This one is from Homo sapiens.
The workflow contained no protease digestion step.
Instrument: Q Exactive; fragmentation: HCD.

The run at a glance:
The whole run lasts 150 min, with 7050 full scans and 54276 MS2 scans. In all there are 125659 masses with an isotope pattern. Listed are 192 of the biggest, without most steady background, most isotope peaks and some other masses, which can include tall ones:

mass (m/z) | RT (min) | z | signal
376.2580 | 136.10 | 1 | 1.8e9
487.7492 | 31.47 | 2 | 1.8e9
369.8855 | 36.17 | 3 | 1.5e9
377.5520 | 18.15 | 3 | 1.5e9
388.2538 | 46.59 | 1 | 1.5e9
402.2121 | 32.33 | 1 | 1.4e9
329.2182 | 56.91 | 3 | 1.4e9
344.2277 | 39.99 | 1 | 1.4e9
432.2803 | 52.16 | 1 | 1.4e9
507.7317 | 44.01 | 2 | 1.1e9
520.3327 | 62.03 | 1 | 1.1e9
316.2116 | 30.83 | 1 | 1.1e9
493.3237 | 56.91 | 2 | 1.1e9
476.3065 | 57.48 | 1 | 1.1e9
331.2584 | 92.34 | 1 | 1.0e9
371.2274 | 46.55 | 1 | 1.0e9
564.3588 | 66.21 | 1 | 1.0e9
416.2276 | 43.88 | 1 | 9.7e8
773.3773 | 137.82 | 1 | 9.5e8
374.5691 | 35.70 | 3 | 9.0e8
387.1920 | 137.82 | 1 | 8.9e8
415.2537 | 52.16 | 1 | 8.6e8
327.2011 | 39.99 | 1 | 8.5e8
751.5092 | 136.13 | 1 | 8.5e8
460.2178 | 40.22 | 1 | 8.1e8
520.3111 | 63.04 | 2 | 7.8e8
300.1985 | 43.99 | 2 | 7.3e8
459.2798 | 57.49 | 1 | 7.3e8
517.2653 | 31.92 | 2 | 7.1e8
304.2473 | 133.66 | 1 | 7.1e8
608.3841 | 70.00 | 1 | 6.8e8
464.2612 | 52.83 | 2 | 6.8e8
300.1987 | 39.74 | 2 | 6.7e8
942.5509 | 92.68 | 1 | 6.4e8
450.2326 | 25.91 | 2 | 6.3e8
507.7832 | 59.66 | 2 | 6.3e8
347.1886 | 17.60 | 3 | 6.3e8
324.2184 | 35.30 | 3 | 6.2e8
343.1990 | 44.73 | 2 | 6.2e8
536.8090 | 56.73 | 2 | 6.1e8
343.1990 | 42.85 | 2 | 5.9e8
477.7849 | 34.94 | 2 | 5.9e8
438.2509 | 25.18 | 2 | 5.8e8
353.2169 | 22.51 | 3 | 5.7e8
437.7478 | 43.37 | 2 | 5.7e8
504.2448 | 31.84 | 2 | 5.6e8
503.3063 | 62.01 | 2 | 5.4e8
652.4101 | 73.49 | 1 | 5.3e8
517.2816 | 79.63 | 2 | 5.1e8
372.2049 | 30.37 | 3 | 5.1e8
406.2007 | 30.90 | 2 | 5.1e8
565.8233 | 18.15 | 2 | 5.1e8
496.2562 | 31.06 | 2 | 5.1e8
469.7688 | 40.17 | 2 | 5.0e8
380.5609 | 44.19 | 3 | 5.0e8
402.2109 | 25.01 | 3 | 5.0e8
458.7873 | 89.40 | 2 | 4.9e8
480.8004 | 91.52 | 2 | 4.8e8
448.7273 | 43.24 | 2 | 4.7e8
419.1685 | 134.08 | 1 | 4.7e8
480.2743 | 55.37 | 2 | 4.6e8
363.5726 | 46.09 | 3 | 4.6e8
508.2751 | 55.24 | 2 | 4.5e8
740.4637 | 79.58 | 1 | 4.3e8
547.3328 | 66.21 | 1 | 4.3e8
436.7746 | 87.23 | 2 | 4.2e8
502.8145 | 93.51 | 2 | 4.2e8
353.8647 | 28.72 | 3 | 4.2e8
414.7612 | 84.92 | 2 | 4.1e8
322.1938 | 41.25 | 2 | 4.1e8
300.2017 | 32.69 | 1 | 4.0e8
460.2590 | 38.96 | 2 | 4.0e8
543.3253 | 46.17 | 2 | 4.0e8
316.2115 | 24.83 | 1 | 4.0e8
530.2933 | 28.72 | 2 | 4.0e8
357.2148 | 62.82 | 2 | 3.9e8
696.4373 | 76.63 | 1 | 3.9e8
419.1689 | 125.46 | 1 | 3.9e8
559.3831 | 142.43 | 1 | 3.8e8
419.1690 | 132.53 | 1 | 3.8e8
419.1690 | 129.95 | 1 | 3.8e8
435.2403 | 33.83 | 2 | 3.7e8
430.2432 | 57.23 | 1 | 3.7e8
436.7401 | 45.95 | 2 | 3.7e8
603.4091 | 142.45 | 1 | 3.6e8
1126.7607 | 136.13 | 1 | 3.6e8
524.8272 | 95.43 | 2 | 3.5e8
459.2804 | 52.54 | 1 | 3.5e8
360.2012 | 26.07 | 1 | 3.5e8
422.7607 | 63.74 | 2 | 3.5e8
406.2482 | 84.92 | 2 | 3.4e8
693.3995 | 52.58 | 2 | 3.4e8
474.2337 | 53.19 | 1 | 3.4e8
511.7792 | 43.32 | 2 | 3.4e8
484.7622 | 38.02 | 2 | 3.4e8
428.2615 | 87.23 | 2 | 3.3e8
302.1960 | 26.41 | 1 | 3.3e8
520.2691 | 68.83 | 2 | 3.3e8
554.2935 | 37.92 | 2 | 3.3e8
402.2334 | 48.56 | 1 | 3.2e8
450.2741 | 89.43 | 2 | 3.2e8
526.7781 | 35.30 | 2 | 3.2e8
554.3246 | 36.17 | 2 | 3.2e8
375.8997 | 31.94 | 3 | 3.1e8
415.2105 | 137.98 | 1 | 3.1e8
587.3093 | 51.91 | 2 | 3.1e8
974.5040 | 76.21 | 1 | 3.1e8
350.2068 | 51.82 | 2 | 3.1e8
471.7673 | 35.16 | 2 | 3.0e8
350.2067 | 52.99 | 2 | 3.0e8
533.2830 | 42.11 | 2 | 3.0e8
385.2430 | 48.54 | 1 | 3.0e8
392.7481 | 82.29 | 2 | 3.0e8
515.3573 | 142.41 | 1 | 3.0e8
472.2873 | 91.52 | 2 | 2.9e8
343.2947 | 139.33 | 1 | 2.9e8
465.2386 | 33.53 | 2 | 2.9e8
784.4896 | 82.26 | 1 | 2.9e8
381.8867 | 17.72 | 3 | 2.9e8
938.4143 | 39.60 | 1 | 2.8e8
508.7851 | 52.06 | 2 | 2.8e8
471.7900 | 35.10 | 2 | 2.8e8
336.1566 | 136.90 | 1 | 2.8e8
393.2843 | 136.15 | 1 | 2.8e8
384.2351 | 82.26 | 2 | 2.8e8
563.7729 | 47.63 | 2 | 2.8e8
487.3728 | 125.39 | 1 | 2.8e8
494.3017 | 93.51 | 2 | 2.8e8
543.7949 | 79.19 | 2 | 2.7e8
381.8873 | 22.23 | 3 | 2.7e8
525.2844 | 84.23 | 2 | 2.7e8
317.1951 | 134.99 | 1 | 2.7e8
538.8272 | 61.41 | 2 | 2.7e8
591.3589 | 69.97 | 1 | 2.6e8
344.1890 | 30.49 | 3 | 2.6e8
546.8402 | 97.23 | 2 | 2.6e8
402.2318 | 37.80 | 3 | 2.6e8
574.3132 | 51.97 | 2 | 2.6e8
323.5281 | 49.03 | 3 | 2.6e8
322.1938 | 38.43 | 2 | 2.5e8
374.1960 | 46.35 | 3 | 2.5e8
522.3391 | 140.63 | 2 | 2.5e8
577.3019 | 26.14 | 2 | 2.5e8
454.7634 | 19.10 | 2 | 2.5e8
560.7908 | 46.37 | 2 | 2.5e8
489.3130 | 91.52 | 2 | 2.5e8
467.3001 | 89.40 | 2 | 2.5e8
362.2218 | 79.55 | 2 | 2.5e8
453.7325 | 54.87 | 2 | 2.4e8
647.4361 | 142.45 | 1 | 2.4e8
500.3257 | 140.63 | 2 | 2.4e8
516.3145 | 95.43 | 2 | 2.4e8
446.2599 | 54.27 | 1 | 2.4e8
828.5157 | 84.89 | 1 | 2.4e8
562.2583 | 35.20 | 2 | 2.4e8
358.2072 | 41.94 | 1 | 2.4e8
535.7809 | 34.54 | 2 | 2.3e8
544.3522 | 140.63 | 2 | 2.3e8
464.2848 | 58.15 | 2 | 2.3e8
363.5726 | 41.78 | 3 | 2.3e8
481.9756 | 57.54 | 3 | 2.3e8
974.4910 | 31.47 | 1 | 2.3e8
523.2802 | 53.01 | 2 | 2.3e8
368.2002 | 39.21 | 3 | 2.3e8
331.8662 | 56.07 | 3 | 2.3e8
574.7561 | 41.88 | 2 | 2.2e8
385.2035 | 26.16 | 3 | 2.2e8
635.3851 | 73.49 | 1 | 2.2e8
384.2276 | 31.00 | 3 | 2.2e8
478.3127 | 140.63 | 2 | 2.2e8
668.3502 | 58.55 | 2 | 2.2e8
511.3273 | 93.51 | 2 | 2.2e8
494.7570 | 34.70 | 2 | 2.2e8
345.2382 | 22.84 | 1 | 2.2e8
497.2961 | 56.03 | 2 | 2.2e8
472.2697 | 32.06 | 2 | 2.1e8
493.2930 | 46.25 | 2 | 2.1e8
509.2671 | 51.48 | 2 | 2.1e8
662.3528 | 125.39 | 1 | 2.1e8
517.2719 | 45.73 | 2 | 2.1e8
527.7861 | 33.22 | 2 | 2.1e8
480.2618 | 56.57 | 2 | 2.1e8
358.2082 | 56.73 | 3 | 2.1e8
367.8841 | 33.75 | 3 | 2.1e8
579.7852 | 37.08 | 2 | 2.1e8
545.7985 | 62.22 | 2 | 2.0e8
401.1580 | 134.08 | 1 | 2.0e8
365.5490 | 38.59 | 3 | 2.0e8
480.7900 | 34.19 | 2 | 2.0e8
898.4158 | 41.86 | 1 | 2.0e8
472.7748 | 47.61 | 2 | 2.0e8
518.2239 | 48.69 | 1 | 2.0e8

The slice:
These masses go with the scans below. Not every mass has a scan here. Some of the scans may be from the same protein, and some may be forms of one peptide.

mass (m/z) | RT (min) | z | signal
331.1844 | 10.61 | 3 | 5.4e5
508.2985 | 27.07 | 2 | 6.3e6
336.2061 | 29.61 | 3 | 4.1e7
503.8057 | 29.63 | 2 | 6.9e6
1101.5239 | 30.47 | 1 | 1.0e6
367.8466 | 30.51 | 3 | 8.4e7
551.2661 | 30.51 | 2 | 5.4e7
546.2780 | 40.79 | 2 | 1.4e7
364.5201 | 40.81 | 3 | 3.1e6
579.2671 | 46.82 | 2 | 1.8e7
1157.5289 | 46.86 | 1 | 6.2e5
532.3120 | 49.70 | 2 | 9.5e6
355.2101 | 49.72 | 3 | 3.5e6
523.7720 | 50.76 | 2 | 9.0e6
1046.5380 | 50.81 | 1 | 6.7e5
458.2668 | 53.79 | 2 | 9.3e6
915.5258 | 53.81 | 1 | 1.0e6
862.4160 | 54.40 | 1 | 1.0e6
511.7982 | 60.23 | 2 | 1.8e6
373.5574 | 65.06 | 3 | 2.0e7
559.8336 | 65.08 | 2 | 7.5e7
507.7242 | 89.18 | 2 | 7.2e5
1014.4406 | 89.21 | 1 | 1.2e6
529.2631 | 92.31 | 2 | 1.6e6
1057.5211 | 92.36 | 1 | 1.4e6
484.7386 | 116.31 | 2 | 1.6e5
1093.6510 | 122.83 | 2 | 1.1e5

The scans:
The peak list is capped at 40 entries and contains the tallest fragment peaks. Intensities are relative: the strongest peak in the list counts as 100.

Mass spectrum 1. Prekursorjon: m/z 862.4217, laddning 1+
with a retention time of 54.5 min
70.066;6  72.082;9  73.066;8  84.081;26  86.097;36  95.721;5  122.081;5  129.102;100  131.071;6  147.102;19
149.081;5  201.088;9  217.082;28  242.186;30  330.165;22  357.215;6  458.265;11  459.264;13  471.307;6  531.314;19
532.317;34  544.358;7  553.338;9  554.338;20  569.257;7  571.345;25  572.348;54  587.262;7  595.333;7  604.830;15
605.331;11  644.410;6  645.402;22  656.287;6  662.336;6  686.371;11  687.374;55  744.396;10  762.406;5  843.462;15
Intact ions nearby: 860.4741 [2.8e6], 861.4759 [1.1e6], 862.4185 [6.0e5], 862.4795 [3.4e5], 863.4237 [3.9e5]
Top candidate: AELADSSGL, 0.60 / AELDGTSGL, 0.20
The evidence is split between these peptides.
Peak identities under the best match: 86.097 immonium L/I, 201.088 b2, 569.257 b6-H2O, 587.262 b6, 656.287 b7-H2O, 662.336 y7

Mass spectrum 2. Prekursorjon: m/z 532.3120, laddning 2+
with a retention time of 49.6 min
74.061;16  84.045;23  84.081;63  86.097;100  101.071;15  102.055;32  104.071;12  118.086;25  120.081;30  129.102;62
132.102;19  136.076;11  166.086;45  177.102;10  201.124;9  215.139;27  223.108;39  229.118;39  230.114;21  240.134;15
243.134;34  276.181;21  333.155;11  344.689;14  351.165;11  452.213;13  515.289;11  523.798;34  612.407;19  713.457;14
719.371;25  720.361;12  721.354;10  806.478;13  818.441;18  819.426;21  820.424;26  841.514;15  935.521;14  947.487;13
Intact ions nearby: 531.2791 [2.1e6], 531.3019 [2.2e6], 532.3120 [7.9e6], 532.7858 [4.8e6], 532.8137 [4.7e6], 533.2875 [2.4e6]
Top candidate: KEKLLTQGF, 0.99
Source protein: SWI/SNF-related matrix-associated actin-dependent regulator of chromatin subfamily A member 5 (SMARCA5, O60264) (or a close relative)
Peak identities: 74.061 immonium T, 84.045 immonium E-H2O, 84.081 immonium K-NH3, 86.097 immonium L/I, 101.071 immonium Q, 102.055 immonium E, 120.081 immonium F, 166.086 y1, 223.108 y2, 240.134 b2-H2O, 333.155 y3-H2O, 351.165 y3, 452.213 y4, 523.798 parent-NH3^2+, 612.407 b5, 713.457 b6, 806.478 y7, 841.514 b7, 935.521 y8

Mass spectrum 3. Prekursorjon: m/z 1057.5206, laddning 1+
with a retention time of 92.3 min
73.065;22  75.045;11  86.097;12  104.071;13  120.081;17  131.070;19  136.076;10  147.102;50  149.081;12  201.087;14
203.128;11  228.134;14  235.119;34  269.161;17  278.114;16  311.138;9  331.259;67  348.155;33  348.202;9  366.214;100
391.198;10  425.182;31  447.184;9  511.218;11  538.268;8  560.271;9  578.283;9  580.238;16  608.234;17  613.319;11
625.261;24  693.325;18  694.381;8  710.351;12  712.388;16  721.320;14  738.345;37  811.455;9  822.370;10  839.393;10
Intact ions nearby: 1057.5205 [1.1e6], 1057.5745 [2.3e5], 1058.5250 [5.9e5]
Top candidate: AEFYNITSL, 0.99
Source protein: BTB/POZ domain-containing protein KCTD5 (KCTD5, Q9NXV2)
Peak identities: 86.097 immonium L/I, 120.081 immonium F, 136.076 immonium Y, 201.087 b2, 348.155 b3, 391.198 int(YNI), 425.182 int(FYN), 511.218 b4, 538.268 int(FYNI), 608.234 b5-NH3, 625.261 b5, 710.351 a6, 721.320 b6-NH3, 738.345 b6, 822.370 b7-NH3, 839.393 b7

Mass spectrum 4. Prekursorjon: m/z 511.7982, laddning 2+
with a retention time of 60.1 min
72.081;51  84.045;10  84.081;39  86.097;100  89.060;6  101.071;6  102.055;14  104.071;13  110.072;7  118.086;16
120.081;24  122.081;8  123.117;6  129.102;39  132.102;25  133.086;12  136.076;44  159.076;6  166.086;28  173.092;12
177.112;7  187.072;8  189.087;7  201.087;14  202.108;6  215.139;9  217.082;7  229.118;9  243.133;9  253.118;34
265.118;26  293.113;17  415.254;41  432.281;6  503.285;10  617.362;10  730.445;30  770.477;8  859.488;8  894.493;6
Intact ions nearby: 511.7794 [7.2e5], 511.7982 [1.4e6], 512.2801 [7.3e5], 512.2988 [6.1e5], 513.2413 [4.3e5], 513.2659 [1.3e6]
Top candidate: KDVKISVSF, 0.80 / KKLASELSF, 0.05
The evidence is split between these peptides.
Source protein: Microprocessor complex subunit DGCR8 (DGCR8, Q8WYQ5), if the peptide is right
Peak identities under the best match: 72.081 immonium V, 84.081 immonium K-NH3, 86.097 immonium L/I, 120.081 immonium F, 166.086 y1, 253.118 y2, 503.285 parent-NH3^2+, 770.477 b7, 894.493 y8

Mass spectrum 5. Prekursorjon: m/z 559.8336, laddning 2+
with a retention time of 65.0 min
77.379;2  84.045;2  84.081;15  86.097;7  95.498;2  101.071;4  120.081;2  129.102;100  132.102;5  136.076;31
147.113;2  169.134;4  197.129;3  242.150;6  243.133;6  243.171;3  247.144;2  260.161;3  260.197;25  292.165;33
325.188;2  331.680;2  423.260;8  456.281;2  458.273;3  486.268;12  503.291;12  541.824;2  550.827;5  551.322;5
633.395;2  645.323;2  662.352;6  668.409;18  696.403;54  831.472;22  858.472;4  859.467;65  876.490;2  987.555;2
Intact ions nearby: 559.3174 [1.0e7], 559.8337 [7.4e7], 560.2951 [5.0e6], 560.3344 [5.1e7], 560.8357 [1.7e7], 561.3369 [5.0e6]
Top candidate: RESLPIYKL, 0.99
Source protein: ATP-dependent RNA helicase DHX8 (DHX8, Q14562)
Peak identities: 84.045 immonium E-H2O, 84.081 immonium K-NH3, 86.097 immonium L/I, 132.102 y1, 136.076 immonium Y, 243.171 y2-NH3, 260.161 y4-NH3^2+, 260.197 y2, 292.165 b5^2+, 423.260 y3, 458.273 a4, 486.268 b4, 550.827 parent-H2O^2+, 551.322 parent-NH3^2+, 633.395 y5, 668.409 a6, 696.403 b6, 831.472 a7, 859.467 b7, 987.555 b8

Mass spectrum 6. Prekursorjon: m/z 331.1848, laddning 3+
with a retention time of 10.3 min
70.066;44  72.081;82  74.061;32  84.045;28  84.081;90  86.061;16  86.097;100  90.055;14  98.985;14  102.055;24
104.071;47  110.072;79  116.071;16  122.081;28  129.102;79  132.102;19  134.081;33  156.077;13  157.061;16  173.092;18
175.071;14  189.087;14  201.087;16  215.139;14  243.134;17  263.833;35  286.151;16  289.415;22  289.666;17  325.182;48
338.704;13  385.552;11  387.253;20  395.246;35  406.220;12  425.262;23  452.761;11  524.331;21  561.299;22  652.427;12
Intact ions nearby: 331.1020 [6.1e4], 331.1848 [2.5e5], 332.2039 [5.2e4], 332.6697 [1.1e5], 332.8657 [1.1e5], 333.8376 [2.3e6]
Top candidate: SDHKVHRL, 0.99
Source protein: ATR-interacting protein (ATRIP, Q8WXE1)
Peak identities: 72.081 immonium V, 84.081 immonium K-NH3, 86.097 immonium L/I, 110.072 immonium H, 132.102 y1, 175.071 a2, 263.833 y6^3+, 325.182 parent-H2O^3+, 395.246 y6^2+, 425.262 y3, 452.761 y7^2+, 524.331 y4, 652.427 y5

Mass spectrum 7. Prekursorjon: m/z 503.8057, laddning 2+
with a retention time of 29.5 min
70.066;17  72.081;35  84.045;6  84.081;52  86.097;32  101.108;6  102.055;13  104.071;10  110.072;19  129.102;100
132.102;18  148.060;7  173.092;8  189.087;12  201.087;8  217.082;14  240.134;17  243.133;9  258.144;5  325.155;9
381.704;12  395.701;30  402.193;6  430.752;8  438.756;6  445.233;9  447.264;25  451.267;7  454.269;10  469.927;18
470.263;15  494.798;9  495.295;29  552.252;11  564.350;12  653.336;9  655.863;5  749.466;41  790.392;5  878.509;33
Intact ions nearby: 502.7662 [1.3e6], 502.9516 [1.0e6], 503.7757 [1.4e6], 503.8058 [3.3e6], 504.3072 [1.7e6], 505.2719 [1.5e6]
Top candidate: KEGKIYRL, 0.99
Source protein: UBX domain-containing protein 4 (UBXN4, Q92575)
Peak identities: 84.045 immonium E-H2O, 84.081 immonium K-NH3, 86.097 immonium L/I, 101.108 a1, 102.055 immonium E, 132.102 y1, 240.134 b2-H2O, 258.144 b2, 430.752 y7-H2O^2+, 451.267 y3, 494.798 parent-H2O^2+, 495.295 parent-NH3^2+, 564.350 y4, 749.466 y6, 878.509 y7

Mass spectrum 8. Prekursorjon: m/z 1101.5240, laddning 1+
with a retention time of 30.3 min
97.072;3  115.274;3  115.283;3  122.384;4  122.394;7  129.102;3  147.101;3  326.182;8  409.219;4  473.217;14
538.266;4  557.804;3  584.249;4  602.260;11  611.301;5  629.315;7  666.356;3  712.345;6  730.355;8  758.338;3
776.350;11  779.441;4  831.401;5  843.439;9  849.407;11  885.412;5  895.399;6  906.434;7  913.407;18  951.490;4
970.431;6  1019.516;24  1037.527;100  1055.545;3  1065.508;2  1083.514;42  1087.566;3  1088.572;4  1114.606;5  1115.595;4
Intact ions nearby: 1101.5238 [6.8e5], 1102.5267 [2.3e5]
Top candidate: EEIKEM[+15.9949]HGL, 0.99
Source protein: BolA-like protein 3 (BOLA3, Q53S33)
Peak identities: 326.182 y3, 409.219 y4-CH4SO, 473.217 y4, 584.249 y5-H2O, 602.260 y5, 611.301 b5-H2O, 629.315 b5, 666.356 y6-CH4SO, 712.345 y6-H2O, 730.355 y6, 758.338 b6-H2O, 776.350 b6, 779.441 y7-CH4SO, 843.439 y7, 849.407 b7-CH4SO, 885.412 a7, 895.399 b7-H2O, 906.434 b8-CH4SO, 913.407 b7, 970.431 b8, 1037.527 parent-CH4SO, 1083.514 parent-H2O

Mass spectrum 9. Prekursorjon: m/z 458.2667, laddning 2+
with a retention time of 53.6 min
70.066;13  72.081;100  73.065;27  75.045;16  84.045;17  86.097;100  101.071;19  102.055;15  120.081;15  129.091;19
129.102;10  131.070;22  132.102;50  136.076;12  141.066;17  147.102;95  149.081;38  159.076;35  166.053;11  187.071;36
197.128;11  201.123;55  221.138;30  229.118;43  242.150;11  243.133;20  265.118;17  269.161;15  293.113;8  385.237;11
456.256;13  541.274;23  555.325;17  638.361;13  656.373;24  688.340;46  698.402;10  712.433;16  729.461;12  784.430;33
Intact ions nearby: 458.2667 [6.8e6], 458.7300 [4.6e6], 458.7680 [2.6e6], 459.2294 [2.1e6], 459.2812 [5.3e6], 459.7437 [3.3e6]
Top candidate: GELRVTQI, 0.99
Source protein: BolA-like protein 3 (BOLA3, Q53S33)
Peak identities: 72.081 immonium V, 84.045 immonium E-H2O, 86.097 immonium L/I, 101.071 immonium Q, 102.055 immonium E, 132.102 y1, 159.076 a2, 187.071 b2, 201.123 int(VT), 242.150 y2-H2O, 243.133 y2-NH3, 269.161 b5-H2O^2+, 456.256 b4, 555.325 b5, 638.361 b6-H2O, 656.373 b6, 712.433 y6-NH3, 729.461 y6, 784.430 b7

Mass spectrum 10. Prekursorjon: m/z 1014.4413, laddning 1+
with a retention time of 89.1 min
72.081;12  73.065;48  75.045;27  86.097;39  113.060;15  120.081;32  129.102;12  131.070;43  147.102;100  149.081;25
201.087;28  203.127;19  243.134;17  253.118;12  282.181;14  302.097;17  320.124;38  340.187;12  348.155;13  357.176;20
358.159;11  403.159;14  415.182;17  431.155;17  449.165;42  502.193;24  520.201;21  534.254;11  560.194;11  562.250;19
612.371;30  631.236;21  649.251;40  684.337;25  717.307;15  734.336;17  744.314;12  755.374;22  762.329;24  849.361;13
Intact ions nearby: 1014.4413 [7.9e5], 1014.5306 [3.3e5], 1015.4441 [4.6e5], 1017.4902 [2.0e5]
Top candidate: AEFGDELSF, 0.99
Source protein: RelA-associated inhibitor (PPP1R13L, Q8WUF5)
Peak identities: 86.097 immonium L/I, 120.081 immonium F, 201.087 b2, 253.118 y2, 302.097 int(GDE), 320.124 int(FGD), 348.155 b3, 358.159 int(DEL), 415.182 int(GDEL), 449.165 int(EFGD), 502.193 b5-H2O, 520.201 b5, 631.236 b6-H2O, 649.251 b6, 734.336 a7, 744.314 b7-H2O, 762.329 b7, 849.361 b8

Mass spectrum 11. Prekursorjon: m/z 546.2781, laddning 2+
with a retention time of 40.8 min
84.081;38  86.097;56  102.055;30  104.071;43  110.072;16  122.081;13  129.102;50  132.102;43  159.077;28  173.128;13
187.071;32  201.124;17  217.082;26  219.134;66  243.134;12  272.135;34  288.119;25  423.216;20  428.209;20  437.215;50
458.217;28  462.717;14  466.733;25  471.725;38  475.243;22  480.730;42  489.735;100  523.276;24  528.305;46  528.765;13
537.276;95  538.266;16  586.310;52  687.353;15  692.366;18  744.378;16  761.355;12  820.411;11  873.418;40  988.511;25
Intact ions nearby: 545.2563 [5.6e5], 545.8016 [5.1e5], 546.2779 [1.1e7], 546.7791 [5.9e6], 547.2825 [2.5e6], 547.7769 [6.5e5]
Top candidate: RDWKTGESL, 0.99
Source protein: Peptidyl-prolyl cis-trans isomerase-like 4 (PPIL4, Q8WUA2)
Peak identities: 84.081 immonium K-NH3, 86.097 immonium L/I, 102.055 immonium E, 132.102 y1, 159.077 int(TG), 187.071 int(GE), 201.124 y2-H2O, 217.082 int(ES), 219.134 y2, 272.135 b2, 288.119 int(TGE), 428.209 b7-H2O^2+, 437.215 b7^2+, 458.217 b3, 471.725 b8-H2O^2+, 480.730 b8^2+, 537.276 parent-H2O^2+, 586.310 b4, 687.353 b5, 744.378 b6, 873.418 b7

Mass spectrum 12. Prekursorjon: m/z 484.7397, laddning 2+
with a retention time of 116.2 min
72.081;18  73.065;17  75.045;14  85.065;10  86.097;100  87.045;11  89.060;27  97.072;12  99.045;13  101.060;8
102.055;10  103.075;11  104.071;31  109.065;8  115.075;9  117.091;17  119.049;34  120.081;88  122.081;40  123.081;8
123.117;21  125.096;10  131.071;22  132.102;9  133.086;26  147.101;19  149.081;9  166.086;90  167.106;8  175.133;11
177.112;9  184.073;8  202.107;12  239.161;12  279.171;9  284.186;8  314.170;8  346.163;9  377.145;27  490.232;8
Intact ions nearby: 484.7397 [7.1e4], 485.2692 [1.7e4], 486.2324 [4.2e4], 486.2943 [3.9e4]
Top candidate: NDFLAEIF, 0.65
Source protein: Cytoskeleton-associated protein 5 (CKAP5, Q14008), if the peptide is right
Peak identities: 86.097 immonium L/I, 102.055 immonium E, 120.081 immonium F, 166.086 y1, 279.171 y2, 314.170 int(LAE), 377.145 b3, 490.232 b4

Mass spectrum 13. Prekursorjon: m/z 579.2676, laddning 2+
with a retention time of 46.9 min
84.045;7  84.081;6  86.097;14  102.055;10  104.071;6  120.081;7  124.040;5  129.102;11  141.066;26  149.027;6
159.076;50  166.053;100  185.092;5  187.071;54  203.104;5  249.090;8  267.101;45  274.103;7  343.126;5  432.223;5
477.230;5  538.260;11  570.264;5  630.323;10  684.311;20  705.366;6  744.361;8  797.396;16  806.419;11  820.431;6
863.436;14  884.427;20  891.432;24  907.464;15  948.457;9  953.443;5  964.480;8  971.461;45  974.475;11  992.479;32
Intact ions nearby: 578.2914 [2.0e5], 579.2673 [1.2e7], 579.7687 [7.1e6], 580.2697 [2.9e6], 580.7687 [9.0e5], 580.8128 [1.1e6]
Top candidate: GESSLRNFTM[+15.9949], 0.99
Source protein: SWI/SNF-related matrix-associated actin-dependent regulator of chromatin subfamily A member 5 (SMARCA5, O60264)
Peak identities: 84.045 immonium E-H2O, 86.097 immonium L/I, 102.055 immonium E, 120.081 immonium F, 159.076 a2, 166.053 y1, 187.071 b2, 203.104 y2-CH4SO, 249.090 y2-H2O, 267.101 y2, 274.103 b3, 343.126 b4-H2O, 477.230 y8-H2O^2+, 570.264 parent-H2O^2+, 630.323 b6, 684.311 y5, 744.361 b7, 797.396 y6, 820.431 y7-CH4SO, 863.436 a8, 884.427 y7, 891.432 b8, 907.464 y8-CH4SO, 953.443 y8-H2O, 964.480 a9, 971.461 y8, 974.475 b9-H2O, 992.479 b9

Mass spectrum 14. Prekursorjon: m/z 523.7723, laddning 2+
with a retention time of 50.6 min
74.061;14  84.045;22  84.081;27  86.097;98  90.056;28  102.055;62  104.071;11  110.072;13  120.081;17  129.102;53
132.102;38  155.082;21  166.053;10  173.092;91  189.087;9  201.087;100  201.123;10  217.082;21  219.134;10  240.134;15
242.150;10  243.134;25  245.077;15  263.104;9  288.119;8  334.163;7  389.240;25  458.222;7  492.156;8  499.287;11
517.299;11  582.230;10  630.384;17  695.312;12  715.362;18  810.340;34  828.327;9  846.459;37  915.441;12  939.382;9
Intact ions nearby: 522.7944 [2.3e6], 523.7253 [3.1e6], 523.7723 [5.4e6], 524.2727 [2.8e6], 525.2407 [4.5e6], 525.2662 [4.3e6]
Top candidate: AESELQKEL, 0.99
Source protein: Protein DPCD (DPCD, Q9BVM2)
Peak identities: 84.045 immonium E-H2O, 84.081 immonium K-NH3, 86.097 immonium L/I, 102.055 immonium E, 132.102 y1, 173.092 a2, 189.087 int(ES-CO), 201.087 b2, 217.082 int(ES), 242.150 int(LQ), 243.134 y2-H2O, 288.119 b3, 389.240 y3, 458.222 b8^2+, 499.287 y4-H2O, 517.299 y4, 630.384 y5, 846.459 y7, 915.441 b8

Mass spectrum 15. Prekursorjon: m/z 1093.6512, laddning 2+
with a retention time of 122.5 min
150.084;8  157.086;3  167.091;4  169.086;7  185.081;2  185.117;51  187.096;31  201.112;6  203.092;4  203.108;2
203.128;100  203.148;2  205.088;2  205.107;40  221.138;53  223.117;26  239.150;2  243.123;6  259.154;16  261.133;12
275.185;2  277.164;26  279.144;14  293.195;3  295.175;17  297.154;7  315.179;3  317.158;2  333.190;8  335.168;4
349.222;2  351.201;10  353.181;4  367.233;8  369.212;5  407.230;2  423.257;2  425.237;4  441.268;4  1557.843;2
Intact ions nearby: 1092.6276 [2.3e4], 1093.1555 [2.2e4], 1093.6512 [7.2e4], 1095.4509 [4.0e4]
Top candidate: unassigned

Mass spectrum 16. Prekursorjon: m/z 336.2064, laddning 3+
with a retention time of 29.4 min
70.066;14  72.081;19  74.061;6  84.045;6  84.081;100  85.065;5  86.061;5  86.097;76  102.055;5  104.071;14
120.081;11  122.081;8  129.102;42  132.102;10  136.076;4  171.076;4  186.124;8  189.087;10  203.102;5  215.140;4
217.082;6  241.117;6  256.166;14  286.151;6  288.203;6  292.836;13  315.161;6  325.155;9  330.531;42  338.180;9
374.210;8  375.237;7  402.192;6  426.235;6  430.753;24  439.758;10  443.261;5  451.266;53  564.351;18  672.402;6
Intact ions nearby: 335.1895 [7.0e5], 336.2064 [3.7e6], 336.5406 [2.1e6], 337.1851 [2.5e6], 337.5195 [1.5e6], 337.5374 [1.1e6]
The same neutral mass as scan 7, in a different charge state and at about the same time. Shared peaks include scan 7's y1, y3 and y4.
Top candidate: KEGKIYRL, 0.99
Source protein: UBX domain-containing protein 4 (UBXN4, Q92575)
Peak identities: 84.045 immonium E-H2O, 84.081 immonium K-NH3, 86.097 immonium L/I, 102.055 immonium E, 132.102 y1, 136.076 immonium Y, 186.124 int(GK), 241.117 b2-NH3, 288.203 y2, 330.531 parent-NH3^3+, 375.237 y6^2+, 426.235 b4-NH3, 430.753 y7-H2O^2+, 439.758 y7^2+, 443.261 b4, 451.266 y3, 564.351 y4

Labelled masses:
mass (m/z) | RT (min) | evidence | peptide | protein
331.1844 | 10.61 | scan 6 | SDHKVHRL | ATRIP
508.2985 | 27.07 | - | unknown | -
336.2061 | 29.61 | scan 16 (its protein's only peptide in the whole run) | KEGKIYRL | UBXN4 (rests on one peptide)
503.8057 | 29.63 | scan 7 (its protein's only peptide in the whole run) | KEGKIYRL | UBXN4 (rests on one peptide)
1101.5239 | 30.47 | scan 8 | EEIKEM[+15.9949]HGL | BOLA3
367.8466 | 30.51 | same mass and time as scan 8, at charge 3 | EEIKEM[+15.9949]HGL | BOLA3
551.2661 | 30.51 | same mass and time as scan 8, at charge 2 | EEIKEM[+15.9949]HGL | BOLA3
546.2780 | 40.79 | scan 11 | RDWKTGESL | PPIL4
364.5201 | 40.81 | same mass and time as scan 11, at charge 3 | RDWKTGESL | PPIL4
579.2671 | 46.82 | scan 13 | GESSLRNFTM[+15.9949] | SMARCA5
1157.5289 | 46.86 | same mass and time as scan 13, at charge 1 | GESSLRNFTM[+15.9949] | SMARCA5
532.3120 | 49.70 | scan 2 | KEKLLTQGF | SMARCA5 (or a close relative)
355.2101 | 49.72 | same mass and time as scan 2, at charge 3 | KEKLLTQGF | SMARCA5 (or a close relative)
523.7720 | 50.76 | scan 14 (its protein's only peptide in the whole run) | AESELQKEL | DPCD (rests on one peptide)
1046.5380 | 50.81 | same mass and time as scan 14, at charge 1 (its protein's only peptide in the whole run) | AESELQKEL | DPCD (rests on one peptide)
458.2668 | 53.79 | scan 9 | GELRVTQI | BOLA3
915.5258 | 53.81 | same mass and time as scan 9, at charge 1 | GELRVTQI | BOLA3
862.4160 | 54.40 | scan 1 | AELADSSGL (uncertain) | -
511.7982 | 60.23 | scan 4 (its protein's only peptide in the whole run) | KDVKISVSF (uncertain) | DGCR8, if the peptide is right (rests on one peptide)
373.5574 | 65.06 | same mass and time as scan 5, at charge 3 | RESLPIYKL | DHX8
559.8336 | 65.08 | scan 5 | RESLPIYKL | DHX8
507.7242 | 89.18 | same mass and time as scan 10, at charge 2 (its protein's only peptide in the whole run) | AEFGDELSF | PPP1R13L (rests on one peptide)
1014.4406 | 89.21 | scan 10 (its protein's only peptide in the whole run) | AEFGDELSF | PPP1R13L (rests on one peptide)
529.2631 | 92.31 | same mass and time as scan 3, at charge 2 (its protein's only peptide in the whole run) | AEFYNITSL | KCTD5 (rests on one peptide)
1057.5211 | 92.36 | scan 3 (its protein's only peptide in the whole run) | AEFYNITSL | KCTD5 (rests on one peptide)
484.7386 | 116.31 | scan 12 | NDFLAEIF (uncertain) | CKAP5, if the peptide is right
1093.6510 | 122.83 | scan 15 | unknown | -

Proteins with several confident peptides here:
- Scans 2 and 13: 2 peptides of SWI/SNF-related matrix-associated actin-dependent regulator of chromatin subfamily A member 5 (SMARCA5, O60264). These scans cover residues 696-705 and 834-842 of its 1052 residues. 1 of the peptides could also come from a close relative.
- Scans 8 and 9: 2 peptides of BolA-like protein 3 (BOLA3, Q53S33). These scans cover residues 32-39 and 90-98 of its 107 residues.